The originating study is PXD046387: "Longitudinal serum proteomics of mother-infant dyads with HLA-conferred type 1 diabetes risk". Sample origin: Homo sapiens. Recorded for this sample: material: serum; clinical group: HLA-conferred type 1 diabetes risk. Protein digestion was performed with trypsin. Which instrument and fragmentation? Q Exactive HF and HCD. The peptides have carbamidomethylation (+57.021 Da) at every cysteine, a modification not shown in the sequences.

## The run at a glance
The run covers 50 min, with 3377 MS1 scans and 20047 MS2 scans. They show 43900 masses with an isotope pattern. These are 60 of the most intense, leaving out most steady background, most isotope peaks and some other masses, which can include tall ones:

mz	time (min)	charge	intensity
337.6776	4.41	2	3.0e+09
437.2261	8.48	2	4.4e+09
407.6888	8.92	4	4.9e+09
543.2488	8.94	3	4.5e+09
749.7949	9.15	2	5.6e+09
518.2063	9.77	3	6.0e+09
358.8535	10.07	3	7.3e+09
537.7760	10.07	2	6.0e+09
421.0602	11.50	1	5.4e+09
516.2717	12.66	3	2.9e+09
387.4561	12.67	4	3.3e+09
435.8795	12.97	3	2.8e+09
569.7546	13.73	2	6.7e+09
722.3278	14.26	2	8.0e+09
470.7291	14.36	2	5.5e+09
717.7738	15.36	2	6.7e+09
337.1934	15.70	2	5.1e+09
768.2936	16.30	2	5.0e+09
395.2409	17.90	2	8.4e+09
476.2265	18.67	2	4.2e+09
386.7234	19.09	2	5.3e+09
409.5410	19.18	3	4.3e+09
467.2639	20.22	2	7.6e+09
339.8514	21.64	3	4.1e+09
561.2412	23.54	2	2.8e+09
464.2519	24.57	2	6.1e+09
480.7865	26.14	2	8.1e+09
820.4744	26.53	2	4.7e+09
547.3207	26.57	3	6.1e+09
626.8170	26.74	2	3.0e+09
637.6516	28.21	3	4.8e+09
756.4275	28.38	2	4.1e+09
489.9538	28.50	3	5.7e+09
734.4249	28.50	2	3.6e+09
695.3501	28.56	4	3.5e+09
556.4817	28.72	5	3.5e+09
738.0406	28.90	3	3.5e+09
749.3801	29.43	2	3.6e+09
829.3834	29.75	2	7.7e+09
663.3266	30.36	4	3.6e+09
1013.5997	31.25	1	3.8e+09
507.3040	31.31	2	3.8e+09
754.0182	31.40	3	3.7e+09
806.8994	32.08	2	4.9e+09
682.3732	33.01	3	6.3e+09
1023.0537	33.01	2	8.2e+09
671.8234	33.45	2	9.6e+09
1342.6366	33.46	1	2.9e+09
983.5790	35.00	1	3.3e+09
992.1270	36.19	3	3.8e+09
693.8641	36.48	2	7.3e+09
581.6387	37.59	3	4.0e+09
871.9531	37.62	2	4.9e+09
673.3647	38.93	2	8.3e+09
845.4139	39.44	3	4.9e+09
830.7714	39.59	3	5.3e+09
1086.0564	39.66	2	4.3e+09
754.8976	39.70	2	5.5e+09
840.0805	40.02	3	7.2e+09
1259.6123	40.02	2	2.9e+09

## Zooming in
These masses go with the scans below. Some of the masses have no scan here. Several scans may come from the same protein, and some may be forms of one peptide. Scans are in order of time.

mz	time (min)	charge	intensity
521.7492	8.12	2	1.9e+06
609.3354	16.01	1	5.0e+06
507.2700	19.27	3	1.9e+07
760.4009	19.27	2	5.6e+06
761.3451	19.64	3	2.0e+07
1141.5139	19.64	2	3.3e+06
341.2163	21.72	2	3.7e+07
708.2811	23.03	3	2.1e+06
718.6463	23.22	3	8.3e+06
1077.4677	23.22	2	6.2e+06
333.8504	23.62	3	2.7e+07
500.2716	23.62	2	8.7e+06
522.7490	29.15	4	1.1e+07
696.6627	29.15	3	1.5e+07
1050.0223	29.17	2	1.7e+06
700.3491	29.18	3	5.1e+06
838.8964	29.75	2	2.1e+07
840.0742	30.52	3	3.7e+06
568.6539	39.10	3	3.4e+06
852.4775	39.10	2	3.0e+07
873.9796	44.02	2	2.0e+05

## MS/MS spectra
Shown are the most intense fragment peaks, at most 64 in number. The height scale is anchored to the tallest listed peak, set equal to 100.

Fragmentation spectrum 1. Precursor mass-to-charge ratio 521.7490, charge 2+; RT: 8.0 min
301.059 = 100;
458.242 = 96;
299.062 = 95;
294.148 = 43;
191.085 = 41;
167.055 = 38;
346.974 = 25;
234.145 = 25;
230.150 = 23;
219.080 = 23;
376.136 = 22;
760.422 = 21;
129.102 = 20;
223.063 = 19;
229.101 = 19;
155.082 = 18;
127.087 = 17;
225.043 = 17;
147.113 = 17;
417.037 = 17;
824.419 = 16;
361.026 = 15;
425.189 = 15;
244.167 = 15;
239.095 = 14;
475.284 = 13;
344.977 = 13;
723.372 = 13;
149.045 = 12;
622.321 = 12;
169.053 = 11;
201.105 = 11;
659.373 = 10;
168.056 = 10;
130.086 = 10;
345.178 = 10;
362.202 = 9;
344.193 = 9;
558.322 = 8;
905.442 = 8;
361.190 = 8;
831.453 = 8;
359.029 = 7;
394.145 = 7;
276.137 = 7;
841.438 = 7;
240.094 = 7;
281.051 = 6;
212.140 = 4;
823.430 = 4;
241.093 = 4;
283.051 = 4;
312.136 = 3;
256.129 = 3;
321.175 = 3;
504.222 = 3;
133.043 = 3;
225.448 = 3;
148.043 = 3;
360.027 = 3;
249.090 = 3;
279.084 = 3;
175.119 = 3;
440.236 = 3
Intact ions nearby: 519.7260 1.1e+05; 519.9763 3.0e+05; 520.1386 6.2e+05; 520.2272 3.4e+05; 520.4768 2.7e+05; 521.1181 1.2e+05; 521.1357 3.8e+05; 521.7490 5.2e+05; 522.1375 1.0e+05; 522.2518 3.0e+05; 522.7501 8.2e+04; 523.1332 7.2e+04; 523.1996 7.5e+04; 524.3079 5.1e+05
Assignments:
ion	m/z
y(1) +K	147.113
y(2) +S	234.145
y(3) +Q	362.202
y(4) +I	475.284
y(5) +M[Oxidation]	622.321
y(6) +T	723.372
y(7) +T	824.419
b(2) +M[Oxidation]A	219.080
y(1)-18	129.102
y(1)-17	130.086
y(3)-18	344.193
y(3)-17	345.178
y(5)-64	558.322
y(6)-64	659.373
y(7)-64	760.422
y(8)-64	831.453
b(2)-64	155.082
b(3)-64	256.129
a(2)	191.085
Suggested sequence: M[Oxidation]ATTM[Oxidation]IQSK
Conf.: 0.99
Could also be: n/a

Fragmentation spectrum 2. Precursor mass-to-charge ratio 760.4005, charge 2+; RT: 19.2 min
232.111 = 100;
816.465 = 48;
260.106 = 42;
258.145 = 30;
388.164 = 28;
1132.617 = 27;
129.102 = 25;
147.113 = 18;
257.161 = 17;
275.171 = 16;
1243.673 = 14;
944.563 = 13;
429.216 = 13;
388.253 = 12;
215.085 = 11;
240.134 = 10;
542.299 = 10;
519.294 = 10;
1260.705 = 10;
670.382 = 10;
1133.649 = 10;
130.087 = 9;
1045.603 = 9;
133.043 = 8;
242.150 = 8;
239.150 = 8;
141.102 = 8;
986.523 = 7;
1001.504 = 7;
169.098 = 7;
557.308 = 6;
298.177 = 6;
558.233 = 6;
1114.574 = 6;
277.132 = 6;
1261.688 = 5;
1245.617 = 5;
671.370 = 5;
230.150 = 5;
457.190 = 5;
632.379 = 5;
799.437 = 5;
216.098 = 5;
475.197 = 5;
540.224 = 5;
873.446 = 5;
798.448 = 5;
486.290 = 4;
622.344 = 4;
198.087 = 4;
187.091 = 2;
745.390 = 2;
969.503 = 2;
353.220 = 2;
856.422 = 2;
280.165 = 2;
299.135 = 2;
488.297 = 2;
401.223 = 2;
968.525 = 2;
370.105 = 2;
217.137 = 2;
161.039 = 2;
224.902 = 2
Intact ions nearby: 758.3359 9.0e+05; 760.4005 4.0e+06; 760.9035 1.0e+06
Assignments:
ion	m/z
y(1) +K	147.113
y(2) +Q	275.171
y(3) +I	388.253
y(4) +M	519.294
y(5) +L	632.379
y(7) +PS	816.465
y(8) +K	944.563
y(9) +T	1045.603
y(11) +QS	1260.705
b(2) +CV	260.106
b(3) +Q	388.164
b(4) +S	475.197
b(9)	1001.504
b(11) +MI	1245.617
y(1)-18	129.102
y(1)-17	130.087
y(2)-18	257.161
y(2)-17	258.145
y(7)-18	798.448
y(7)-17	799.437
y(11)-17	1243.673
y(11)-17^2+	622.344
y(12)-18^2+	671.370
b(4)-18	457.190
b(5)-18	558.233
a(1)	133.043
a(2)	232.111
int. QS-18	198.087
int. QS	216.098
int. TK	230.150
int. IQ	242.150
int. PSL-18	280.165
int. PSL	298.177
int. PSLM	429.216
int. PSLMI	542.299
Suggested sequence: CVQSTKPSLMIQK
Conf.: 0.99
Could also be: n/a

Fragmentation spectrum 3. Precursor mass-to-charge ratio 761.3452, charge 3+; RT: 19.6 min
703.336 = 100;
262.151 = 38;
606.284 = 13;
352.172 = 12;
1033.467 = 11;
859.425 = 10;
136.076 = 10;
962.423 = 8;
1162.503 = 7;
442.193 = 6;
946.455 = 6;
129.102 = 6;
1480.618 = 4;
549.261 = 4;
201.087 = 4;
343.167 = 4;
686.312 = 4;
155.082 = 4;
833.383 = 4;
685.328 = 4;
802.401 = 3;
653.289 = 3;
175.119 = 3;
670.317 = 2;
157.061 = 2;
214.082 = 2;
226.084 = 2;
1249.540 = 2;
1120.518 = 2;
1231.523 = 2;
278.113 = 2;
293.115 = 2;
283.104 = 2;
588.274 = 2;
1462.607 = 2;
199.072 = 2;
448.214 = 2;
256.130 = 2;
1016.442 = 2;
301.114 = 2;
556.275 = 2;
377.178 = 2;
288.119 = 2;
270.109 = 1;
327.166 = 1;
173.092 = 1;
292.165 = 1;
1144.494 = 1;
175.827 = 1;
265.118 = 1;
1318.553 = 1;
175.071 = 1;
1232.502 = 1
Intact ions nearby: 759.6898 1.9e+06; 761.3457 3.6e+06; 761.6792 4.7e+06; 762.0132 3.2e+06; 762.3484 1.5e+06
Assignments:
ion	m/z
y(1) +R	175.119
y(2) +S	262.151
y(3) +D	377.178
y(4) +A	448.214
y(5) +T	549.261
y(6) +G	606.284
y(7) +P	703.336
y(7)^2+	352.172
y(8) +V	802.401
y(9) +G	859.425
y(10) +S	946.455
y(12) +SS	1120.518
b(2) +KY	292.165
b(4) +TY	556.275
b(5) +N	670.317
b(6) +Y	833.383
b(7) +E	962.423
b(8) +A	1033.467
b(9) +E	1162.503
b(10) +S	1249.540
b(13) +SSG	1480.618
y(6)-18	588.274
y(7)-18	685.328
y(7)-17	686.312
y(7)-18^2+	343.167
b(5)-17	653.289
b(8)-17	1016.442
b(9)-18	1144.494
b(10)-18	1231.523
b(10)-17	1232.502
b(11)-18	1318.553
b(13)-18	1462.607
int. PG	155.082
int. SS-18	157.061
int. TA	173.092
int. SS	175.071
int. EA	201.087
int. PGT	256.130
int. YT	265.118
int. AES-18	270.109
int. YN	278.113
int. AES	288.119
int. YE	293.115
int. PGTA	327.166
int. PGTAD	442.193
immonium Y	136.076
Suggested sequence: KYTYNYEAESSSGVPGTADSR
Conf.: 0.99
Could also be: n/a

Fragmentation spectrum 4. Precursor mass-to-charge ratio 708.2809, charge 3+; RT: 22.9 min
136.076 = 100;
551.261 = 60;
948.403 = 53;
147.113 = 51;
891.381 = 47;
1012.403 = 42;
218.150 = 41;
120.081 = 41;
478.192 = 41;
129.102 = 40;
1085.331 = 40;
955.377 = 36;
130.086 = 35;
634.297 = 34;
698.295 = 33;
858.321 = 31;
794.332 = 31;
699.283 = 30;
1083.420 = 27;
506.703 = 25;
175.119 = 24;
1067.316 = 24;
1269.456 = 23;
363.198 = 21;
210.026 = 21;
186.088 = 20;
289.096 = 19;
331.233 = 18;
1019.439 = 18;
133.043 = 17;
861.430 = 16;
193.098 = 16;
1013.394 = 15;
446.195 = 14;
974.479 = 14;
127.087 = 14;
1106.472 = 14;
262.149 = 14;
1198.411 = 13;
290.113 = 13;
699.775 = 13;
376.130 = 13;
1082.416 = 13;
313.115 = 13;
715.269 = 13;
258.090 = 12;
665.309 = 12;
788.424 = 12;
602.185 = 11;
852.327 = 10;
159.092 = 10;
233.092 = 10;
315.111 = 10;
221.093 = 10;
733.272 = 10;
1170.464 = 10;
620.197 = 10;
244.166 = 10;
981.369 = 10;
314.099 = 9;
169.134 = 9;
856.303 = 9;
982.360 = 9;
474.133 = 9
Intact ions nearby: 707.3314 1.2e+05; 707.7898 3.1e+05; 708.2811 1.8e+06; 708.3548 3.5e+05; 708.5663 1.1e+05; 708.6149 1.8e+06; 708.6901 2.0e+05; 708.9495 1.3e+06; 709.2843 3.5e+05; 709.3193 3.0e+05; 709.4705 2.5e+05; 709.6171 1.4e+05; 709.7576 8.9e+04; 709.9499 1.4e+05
Assignments:
ion	m/z
y(1) +R	175.119
y(2) +S	262.149
y(3) +T	363.198
y(5) +GM	551.261
y(6) +M[Oxidation]	698.295
y(7) +C	858.321
y(8) +P	955.377
y(8)^2+	478.192
y(9) +G	1012.403
y(9)^2+	506.703
y(11) +SA	1170.464
b(5)	620.197
b(6) +L	733.272
y(6)-64	634.297
y(7)-64	794.332
y(8)-64	891.381
y(8)-64^2+	446.195
y(9)-64	948.403
y(10)-64	1019.439
y(11)-64	1106.472
b(3)-18	314.099
b(4)-18	474.133
b(5)-18	602.185
b(6)-18	715.269
int. GPC	315.111
int. SCQ	376.130
immonium C(cam)	133.043
immonium Y	136.076
Suggested sequence: EDSCQLGYSAGPCM[Oxidation]GMTSR
Conf.: 0.98
Could also be: n/a

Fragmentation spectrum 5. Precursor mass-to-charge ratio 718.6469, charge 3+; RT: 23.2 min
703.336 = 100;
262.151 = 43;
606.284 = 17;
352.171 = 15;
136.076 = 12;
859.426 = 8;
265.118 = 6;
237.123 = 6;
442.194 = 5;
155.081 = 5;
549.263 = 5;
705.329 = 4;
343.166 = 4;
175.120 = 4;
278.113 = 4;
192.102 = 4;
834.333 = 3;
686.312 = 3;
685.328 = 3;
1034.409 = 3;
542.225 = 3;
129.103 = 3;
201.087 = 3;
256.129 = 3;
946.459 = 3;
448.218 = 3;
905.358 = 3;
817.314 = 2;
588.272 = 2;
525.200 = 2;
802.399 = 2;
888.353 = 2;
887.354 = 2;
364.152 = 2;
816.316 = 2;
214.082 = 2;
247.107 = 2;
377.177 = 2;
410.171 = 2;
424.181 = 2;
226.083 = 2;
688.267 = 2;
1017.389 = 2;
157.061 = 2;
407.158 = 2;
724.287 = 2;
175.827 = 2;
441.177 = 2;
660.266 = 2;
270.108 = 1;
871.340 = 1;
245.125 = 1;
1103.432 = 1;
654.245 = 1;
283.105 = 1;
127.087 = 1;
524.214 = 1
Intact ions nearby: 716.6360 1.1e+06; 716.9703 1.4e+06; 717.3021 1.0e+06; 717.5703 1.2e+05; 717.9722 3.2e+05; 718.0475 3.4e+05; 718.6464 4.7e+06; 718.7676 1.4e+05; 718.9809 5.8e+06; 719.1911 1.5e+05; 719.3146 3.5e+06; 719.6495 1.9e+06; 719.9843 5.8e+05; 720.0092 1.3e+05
Compared with scan 3, this peptide measures about 128.09 Da lighter. Shared peaks include that scan's y(4), y(5), y(6), y(7), y(7)^2+, y(8), y(9) and y(10). Moved by the same mass: that scan's b(5) to 542.225 (b(4) here), b(7) to 834.333 (b(6) here), b(9) to 1034.409 (b(8) here).
Assignments:
ion	m/z
y(1) +R	175.120
y(2) +S	262.151
y(3) +D	377.177
y(4) +A	448.218
y(5) +T	549.263
y(6) +G	606.284
y(7) +P	703.336
y(7)^2+	352.171
y(8) +V	802.399
y(9) +G	859.426
y(10) +S	946.459
b(2) +YT	265.118
b(4) +YN	542.225
b(6) +YE	834.333
b(8) +AE	1034.409
y(2)-17	245.125
y(6)-18	588.272
y(7)-18	685.328
y(7)-17	686.312
y(7)-18^2+	343.166
b(2)-18	247.107
b(3)-18	410.171
b(4)-18	524.214
b(4)-17	525.200
b(5)-17	688.267
b(6)-18	816.316
b(7)-18	887.354
b(8)-17	1017.389
b(9)-18	1103.432
a(2)	237.123
int. PG-28	127.087
int. PG	155.081
int. EA	201.087
int. PGT	256.129
int. YN	278.113
int. YEA	364.152
int. NYE	407.158
int. YNY	441.177
int. PGTAD	442.194
immonium Y	136.076
b(7)-18 isotope	888.353
Suggested sequence: YTYNYEAESSSGVPGTADSR
Conf.: 0.99
Could also be: n/a

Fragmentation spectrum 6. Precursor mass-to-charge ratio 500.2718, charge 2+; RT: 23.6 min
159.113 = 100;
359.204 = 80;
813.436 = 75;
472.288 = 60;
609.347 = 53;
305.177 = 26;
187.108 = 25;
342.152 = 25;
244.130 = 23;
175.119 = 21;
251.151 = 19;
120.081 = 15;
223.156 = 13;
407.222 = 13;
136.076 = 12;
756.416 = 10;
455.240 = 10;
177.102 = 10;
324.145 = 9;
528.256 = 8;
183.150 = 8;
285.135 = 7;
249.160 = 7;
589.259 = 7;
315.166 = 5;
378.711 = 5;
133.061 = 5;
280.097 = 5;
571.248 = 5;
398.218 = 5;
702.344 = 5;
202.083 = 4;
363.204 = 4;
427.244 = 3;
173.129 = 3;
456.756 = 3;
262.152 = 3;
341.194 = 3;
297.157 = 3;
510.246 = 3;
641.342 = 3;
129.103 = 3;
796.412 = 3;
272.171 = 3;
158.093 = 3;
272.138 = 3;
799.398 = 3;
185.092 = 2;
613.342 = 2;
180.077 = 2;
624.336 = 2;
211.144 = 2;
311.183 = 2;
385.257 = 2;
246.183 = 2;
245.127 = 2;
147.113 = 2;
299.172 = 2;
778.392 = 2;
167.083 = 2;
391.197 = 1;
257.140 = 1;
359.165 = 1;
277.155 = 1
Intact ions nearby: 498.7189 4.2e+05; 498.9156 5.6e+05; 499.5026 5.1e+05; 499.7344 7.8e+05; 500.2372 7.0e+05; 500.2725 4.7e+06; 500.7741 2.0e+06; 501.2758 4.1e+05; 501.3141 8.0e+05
Assignments:
ion	m/z
y(1) +R	175.119
y(2) +S	262.152
y(3) +P	359.204
y(4) +L	472.288
y(5) +H	609.347
y(5)^2+	305.177
y(6) +F	756.416
y(6)^2+	378.711
y(7) +G	813.436
y(7)^2+	407.222
y(8)^2+ +V	456.756
b(2) +SV	187.108
b(3) +G	244.130
b(4) +F	391.197
b(5) +H	528.256
b(6) +L	641.342
y(1)-17	158.093
y(2)-17	245.127
y(3)-18	341.194
y(7)-17	796.412
y(7)-18^2+	398.218
b(5)-18	510.246
a(2)	159.113
a(4)	363.204
a(6)	613.342
int. PS-18	167.083
int. LP-28	183.150
int. PS	185.092
int. LP	211.144
int. HL-28	223.156
int. HL	251.151
int. FH-28	257.140
int. FH	285.135
int. GFHL	455.240
immonium F	120.081
Suggested sequence: SVGFHLPSR
Conf.: 0.99
Could also be: n/a

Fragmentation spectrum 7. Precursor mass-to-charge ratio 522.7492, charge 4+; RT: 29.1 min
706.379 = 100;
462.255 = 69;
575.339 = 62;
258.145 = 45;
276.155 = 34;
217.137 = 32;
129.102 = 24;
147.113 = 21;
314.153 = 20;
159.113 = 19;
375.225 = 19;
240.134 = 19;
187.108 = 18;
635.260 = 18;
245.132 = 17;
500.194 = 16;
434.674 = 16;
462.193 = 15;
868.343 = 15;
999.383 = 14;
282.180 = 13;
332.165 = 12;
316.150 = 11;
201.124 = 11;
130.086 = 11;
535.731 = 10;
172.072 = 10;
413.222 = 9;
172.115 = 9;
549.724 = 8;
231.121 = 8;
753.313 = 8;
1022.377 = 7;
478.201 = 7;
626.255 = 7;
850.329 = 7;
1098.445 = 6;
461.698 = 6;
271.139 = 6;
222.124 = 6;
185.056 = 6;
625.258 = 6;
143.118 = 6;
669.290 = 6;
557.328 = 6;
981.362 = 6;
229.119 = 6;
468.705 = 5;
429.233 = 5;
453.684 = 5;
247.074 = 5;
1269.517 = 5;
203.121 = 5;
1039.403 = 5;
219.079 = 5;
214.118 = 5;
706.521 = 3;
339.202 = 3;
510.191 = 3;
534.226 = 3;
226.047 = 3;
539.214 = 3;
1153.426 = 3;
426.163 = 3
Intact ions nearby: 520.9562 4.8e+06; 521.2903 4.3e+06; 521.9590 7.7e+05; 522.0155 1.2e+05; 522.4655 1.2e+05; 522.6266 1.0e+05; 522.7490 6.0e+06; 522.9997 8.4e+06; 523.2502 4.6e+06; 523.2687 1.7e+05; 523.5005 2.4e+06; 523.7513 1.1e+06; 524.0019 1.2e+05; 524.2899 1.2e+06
Assignments:
ion	m/z
y(1) +K	147.113
y(2) +E	276.155
y(3) +V	375.225
y(4) +S	462.255
y(5) +L	575.339
y(6) +M	706.379
b(5)	625.258
b(6) +Q	753.313
b(7) +D	868.343
b(7)^2+	434.674
b(8) +M	999.383
b(8)^2+	500.194
b(9) +V	1098.445
b(9)^2+	549.724
b(11) +NG	1269.517
b(11)^2+	635.260
y(1)-18	129.102
y(1)-17	130.086
y(2)-18	258.145
y(5)-18	557.328
b(4)-18	478.201
b(7)-18	850.329
b(7)-17^2+	426.163
b(8)-18	981.362
b(11)-18^2+	626.255
int. SV-28	159.113
int. NG	172.072
int. SV	187.108
int. LS	201.124
int. VN	214.118
int. IM-28	217.137
int. DM-28	219.079
int. VE	229.119
int. IM	245.132
int. DM	247.074
int. VNG	271.139
int. MLS-18	314.153
int. SVE	316.150
int. MLS	332.165
int. LSVE	429.233
int. HEQD	510.191
Suggested sequence: DDKHEQDMVNGIMLSVEK
Conf.: 0.99
Could also be: n/a

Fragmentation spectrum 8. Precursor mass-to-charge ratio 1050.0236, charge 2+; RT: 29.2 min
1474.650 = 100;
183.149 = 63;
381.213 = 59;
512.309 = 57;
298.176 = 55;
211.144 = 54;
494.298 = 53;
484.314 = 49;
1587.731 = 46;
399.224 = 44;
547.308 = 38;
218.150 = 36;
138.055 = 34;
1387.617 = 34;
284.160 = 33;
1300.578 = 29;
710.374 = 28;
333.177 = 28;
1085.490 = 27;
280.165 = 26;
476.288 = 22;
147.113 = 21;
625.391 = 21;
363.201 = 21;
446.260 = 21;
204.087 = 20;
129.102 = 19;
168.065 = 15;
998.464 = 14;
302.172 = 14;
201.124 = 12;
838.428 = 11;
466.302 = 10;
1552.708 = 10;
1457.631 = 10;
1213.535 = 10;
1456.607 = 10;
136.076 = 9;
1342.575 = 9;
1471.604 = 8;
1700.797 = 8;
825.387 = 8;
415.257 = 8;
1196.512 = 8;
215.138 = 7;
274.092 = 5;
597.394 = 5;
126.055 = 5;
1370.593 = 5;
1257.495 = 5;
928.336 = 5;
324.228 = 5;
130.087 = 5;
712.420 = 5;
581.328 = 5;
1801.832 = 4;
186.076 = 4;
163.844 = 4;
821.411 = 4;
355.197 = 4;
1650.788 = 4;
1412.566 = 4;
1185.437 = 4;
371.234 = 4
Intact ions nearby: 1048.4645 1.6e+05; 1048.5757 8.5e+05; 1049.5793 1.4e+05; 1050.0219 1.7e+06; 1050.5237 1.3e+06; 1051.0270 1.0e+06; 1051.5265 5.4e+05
Assignments:
ion	m/z
y(1) +K	147.113
y(2) +A	218.150
y(3) +D	333.177
y(4) +L	446.260
y(5) +T	547.308
y(6) +Y	710.374
y(7) +Q	838.428
y(8) +C	998.464
y(9) +S	1085.490
y(11) +SQ	1300.578
y(12) +S	1387.617
y(13) +S	1474.650
y(14) +I	1587.731
y(15) +L	1700.797
b(2) +PL	211.144
b(3) +S	298.176
b(4) +T	399.224
b(5) +L	512.309
b(6) +I	625.391
b(7) +S	712.420
y(1)-18	129.102
y(1)-17	130.087
y(2)-17	201.124
y(7)-17	821.411
y(10)-17	1196.512
y(12)-17	1370.593
y(13)-17	1457.631
b(3)-18	280.165
b(4)-18	381.213
b(5)-18	494.298
a(2)	183.149
a(5)	484.314
a(6)	597.394
int. TL	215.138
int. LST-18	284.160
int. LST	302.172
int. LSTL	415.257
immonium Y	136.076
Suggested sequence: PLSTLISSSQSCQYTLDAK
Conf.: 0.99
Could also be: n/a

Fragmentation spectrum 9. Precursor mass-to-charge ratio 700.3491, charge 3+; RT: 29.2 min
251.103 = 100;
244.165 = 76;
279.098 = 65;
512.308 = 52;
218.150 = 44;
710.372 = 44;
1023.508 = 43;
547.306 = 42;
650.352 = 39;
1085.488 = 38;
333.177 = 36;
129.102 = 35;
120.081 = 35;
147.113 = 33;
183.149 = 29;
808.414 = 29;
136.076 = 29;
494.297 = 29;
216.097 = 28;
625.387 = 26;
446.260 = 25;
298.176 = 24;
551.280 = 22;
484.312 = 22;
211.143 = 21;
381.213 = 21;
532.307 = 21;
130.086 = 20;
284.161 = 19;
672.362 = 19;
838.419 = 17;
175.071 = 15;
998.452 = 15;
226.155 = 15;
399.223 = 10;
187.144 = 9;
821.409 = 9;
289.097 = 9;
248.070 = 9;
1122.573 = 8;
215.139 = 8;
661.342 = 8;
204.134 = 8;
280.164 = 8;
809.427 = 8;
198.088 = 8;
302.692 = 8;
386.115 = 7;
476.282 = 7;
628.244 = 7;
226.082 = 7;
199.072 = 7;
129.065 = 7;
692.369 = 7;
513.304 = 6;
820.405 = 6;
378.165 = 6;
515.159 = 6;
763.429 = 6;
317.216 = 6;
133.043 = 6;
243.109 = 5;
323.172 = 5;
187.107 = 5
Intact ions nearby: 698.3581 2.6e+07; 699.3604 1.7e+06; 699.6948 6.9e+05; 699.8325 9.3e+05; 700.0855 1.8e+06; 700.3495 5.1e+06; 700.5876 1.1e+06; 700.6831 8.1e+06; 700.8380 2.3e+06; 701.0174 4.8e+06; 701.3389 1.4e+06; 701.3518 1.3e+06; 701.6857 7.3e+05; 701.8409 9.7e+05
The same neutral mass as scan 8, in a different charge state and at about the same time. Recurring here: that scan's y(2), y(3), y(4), y(5), y(6), y(7), y(8) and y(9).
Assignments:
ion	m/z
y(1) +K	147.113
y(2) +A	218.150
y(3) +D	333.177
y(4) +L	446.260
y(5) +T	547.306
y(6) +Y	710.372
y(7) +Q	838.419
y(8) +C	998.452
y(9) +S	1085.488
b(2) +PL	211.143
b(3) +S	298.176
b(4) +T	399.223
b(5) +L	512.308
b(6) +I	625.387
y(1)-18	129.102
y(1)-17	130.086
y(7)-17	821.409
b(3)-18	280.164
b(4)-18	381.213
b(5)-18	494.297
a(2)	183.149
a(5)	484.312
int. SS	175.071
int. TL-28	187.144
int. SQ-18	198.088
int. TL	215.139
int. SQ	216.097
int. SC	248.070
int. CQ	289.097
immonium C(cam)	133.043
immonium Y	136.076
Suggested sequence: PLSTLISSSQSCQYTLDAK
Conf.: 0.99
Could also be: n/a

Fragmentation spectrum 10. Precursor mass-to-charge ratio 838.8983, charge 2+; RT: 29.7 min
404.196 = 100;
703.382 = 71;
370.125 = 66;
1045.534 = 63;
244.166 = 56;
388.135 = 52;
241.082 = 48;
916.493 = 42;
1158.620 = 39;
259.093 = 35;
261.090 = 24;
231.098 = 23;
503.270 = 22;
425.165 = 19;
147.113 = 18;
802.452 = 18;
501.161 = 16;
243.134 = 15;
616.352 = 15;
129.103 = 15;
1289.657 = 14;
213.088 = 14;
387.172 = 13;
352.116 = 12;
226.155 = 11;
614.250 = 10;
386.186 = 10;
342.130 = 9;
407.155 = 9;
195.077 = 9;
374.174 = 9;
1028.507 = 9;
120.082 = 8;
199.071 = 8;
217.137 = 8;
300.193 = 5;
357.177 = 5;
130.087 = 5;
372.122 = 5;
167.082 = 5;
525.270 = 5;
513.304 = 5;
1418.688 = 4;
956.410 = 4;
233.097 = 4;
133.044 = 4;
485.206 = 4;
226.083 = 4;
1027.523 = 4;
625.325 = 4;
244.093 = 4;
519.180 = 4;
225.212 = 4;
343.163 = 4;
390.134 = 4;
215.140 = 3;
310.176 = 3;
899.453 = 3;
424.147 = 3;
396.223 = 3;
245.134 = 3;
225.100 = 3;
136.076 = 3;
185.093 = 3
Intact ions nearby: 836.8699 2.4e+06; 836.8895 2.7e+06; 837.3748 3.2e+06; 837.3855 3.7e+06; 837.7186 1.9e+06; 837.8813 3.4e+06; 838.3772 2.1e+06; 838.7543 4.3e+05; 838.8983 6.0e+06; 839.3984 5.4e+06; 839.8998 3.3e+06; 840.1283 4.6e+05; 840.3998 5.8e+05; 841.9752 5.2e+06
Assignments:
ion	m/z
y(1) +K	147.113
y(2) +P	244.166
y(3) +C	404.196
y(4) +V	503.270
y(5) +L	616.352
y(6) +S	703.382
y(7) +V	802.452
y(8) +N	916.493
y(9) +E	1045.534
y(10) +L	1158.620
y(11) +M	1289.657
y(12) +E	1418.688
b(2) +EE	259.093
b(3) +E	388.135
b(4) +M	519.180
y(1)-18	129.103
y(1)-17	130.087
y(2)-18	226.155
y(3)-18	386.186
y(3)-17	387.172
y(9)-18	1027.523
y(9)-17	1028.507
b(2)-18	241.082
b(3)-18	370.125
b(4)-18	501.161
b(5)-18	614.250
b(8)-18	956.410
a(2)	231.098
int. LE-28	215.140
int. ML-28	217.137
int. EN-18	226.083
int. EM-28	233.097
int. LE	243.134
int. EN	244.093
int. ML	245.134
int. EM	261.090
int. VSL	300.193
int. ENV	343.163
int. LEN	357.177
int. EEM-18	372.122
int. EML	374.174
int. EEM	390.134
immonium C(cam)	133.044
Suggested sequence: EEEMLENVSLVCPK
Conf.: 0.99
Could also be: n/a

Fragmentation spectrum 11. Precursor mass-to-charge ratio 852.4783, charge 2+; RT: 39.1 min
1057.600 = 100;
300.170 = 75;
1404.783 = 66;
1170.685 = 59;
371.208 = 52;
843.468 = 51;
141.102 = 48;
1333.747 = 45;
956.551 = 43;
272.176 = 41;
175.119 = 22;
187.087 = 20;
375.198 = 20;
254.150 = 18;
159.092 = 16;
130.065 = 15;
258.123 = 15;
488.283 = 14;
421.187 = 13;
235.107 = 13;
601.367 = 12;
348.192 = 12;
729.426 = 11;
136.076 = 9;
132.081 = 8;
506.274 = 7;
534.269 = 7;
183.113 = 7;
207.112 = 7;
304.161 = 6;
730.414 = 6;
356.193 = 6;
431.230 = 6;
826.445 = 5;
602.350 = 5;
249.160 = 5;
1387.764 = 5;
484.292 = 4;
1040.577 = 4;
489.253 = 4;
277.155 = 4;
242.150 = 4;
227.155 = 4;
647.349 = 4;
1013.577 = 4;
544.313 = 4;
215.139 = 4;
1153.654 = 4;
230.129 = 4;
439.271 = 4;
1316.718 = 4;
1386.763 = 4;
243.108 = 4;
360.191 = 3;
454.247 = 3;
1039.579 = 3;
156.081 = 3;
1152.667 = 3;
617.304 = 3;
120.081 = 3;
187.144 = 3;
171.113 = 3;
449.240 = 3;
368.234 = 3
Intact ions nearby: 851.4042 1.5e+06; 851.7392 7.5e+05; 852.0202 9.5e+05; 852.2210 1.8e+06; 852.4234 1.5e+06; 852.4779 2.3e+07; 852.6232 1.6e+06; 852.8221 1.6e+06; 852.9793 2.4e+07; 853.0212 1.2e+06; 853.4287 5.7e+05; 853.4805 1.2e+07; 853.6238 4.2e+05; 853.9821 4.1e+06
Assignments:
ion	m/z
y(1) +R	175.119
y(2) +E	304.161
y(3) +A	375.198
y(4) +L	488.283
y(5) +L	601.367
y(6) +Q	729.426
y(7) +N	843.468
y(8) +I	956.551
y(9) +T	1057.600
y(10) +L	1170.685
y(11) +Y	1333.747
y(12) +A	1404.783
b(2) +LW	300.170
b(3) +A	371.208
b(4) +Y	534.269
b(5) +L	647.349
y(7)-17	826.445
y(9)-17	1040.577
y(10)-18	1152.667
y(10)-17	1153.654
y(11)-17	1316.718
y(12)-18	1386.763
y(12)-17	1387.764
a(2)	272.176
a(4)	506.274
int. LT-28	187.144
int. AY-28	207.112
int. LT	215.139
int. WA-28	230.129
int. AY	235.107
int. QL	242.150
int. NQ	243.108
int. YL-28	249.160
int. WA	258.123
int. YL	277.155
int. AYL	348.192
int. INQ	356.193
int. WAY	421.187
int. AYLT	449.240
immonium Y	136.076
immonium W	159.092
Suggested sequence: LWAYLTINQLLAER
Conf.: 0.99
Could also be: n/a

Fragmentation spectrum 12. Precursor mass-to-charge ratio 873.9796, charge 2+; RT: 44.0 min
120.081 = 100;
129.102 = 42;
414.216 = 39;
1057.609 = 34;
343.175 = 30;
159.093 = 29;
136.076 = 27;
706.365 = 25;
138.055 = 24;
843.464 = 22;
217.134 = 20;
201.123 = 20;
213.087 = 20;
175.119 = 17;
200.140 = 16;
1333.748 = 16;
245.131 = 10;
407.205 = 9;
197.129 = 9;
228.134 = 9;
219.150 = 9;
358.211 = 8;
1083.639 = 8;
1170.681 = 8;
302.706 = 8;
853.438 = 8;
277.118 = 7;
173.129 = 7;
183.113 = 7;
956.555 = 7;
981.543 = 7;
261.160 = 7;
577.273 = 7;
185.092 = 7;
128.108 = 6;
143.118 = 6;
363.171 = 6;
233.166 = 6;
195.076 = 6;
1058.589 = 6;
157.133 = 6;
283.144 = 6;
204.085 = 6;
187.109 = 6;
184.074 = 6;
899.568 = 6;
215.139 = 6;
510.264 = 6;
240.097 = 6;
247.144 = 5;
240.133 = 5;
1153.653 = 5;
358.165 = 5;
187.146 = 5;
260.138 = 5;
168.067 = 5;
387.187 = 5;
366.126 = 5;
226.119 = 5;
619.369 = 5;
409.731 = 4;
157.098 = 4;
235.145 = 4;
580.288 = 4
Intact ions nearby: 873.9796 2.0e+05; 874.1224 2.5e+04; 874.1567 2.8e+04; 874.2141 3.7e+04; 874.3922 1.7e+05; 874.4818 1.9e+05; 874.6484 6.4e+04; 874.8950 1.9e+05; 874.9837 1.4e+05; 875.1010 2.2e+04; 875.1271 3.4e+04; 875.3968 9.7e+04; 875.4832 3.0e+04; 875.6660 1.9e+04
Against scan 11, the neutral mass is about 43.00 Da heavier. Shared peaks include scan 11's y(1), y(7), y(8), y(9), y(10) and y(11). Shifted by that mass: that scan's b(2) to 343.175, b(3) to 414.216, b(4) to 577.273.
Assignments:
ion	m/z
y(1) +R	175.119
y(7)	843.464
y(8) +I	956.555
y(9) +T	1057.609
y(10) +L	1170.681
y(11) +Y	1333.748
b(1) +[Carbamyl]-L	157.098
b(2) +W	343.175
b(3) +A	414.216
b(4) +Y	577.273
y(3)-17	358.165
y(10)-17	1153.653
a(1)	129.102
immonium Y	136.076
immonium W	159.093
Suggested sequence: [Carbamyl]-LWAYLTINQLLAER
Conf.: 0.90
Could also be: n/a

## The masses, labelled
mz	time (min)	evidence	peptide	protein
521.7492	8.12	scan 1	M[Oxidation]ATTM[Oxidation]IQSK	ITIH2
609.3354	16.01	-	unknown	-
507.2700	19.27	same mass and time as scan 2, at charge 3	CVQSTKPSLMIQK	APOB
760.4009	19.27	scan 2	CVQSTKPSLMIQK	APOB
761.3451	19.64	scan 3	KYTYNYEAESSSGVPGTADSR	APOB
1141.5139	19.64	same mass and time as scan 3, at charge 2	KYTYNYEAESSSGVPGTADSR	APOB
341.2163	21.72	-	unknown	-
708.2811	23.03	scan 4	EDSCQLGYSAGPCM[Oxidation]GMTSR	AMBP
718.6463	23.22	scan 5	YTYNYEAESSSGVPGTADSR	APOB
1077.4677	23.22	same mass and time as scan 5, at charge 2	YTYNYEAESSSGVPGTADSR	APOB
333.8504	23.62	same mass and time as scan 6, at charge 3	SVGFHLPSR	APOB
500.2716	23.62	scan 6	SVGFHLPSR	APOB
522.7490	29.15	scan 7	DDKHEQDMVNGIMLSVEK	APOB
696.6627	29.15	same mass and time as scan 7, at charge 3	DDKHEQDMVNGIMLSVEK	APOB
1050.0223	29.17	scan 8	PLSTLISSSQSCQYTLDAK	APOB
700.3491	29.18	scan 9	PLSTLISSSQSCQYTLDAK	APOB
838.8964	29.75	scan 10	EEEMLENVSLVCPK	APOB
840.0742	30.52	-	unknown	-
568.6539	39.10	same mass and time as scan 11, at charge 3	LWAYLTINQLLAER	ITIH2
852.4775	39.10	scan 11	LWAYLTINQLLAER	ITIH2
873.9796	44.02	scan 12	[Carbamyl]-LWAYLTINQLLAER	ITIH2

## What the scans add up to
- Scans 1, 11 and 12: 2 peptides of Inter-alpha-trypsin inhibitor heavy chain H2 (ITIH2, P19823). These scans cover residues 85-93 and 583-596 of its 946 residues.
- Scans 2, 3, 5, 6, 7, 8, 9 and 10: 7 peptides of Apolipoprotein B-100 (APOB, P04114). These scans cover residues 28-41, 51-71, 234-252, 513-525, 743-760 and 1325-1333 of its 4563 residues.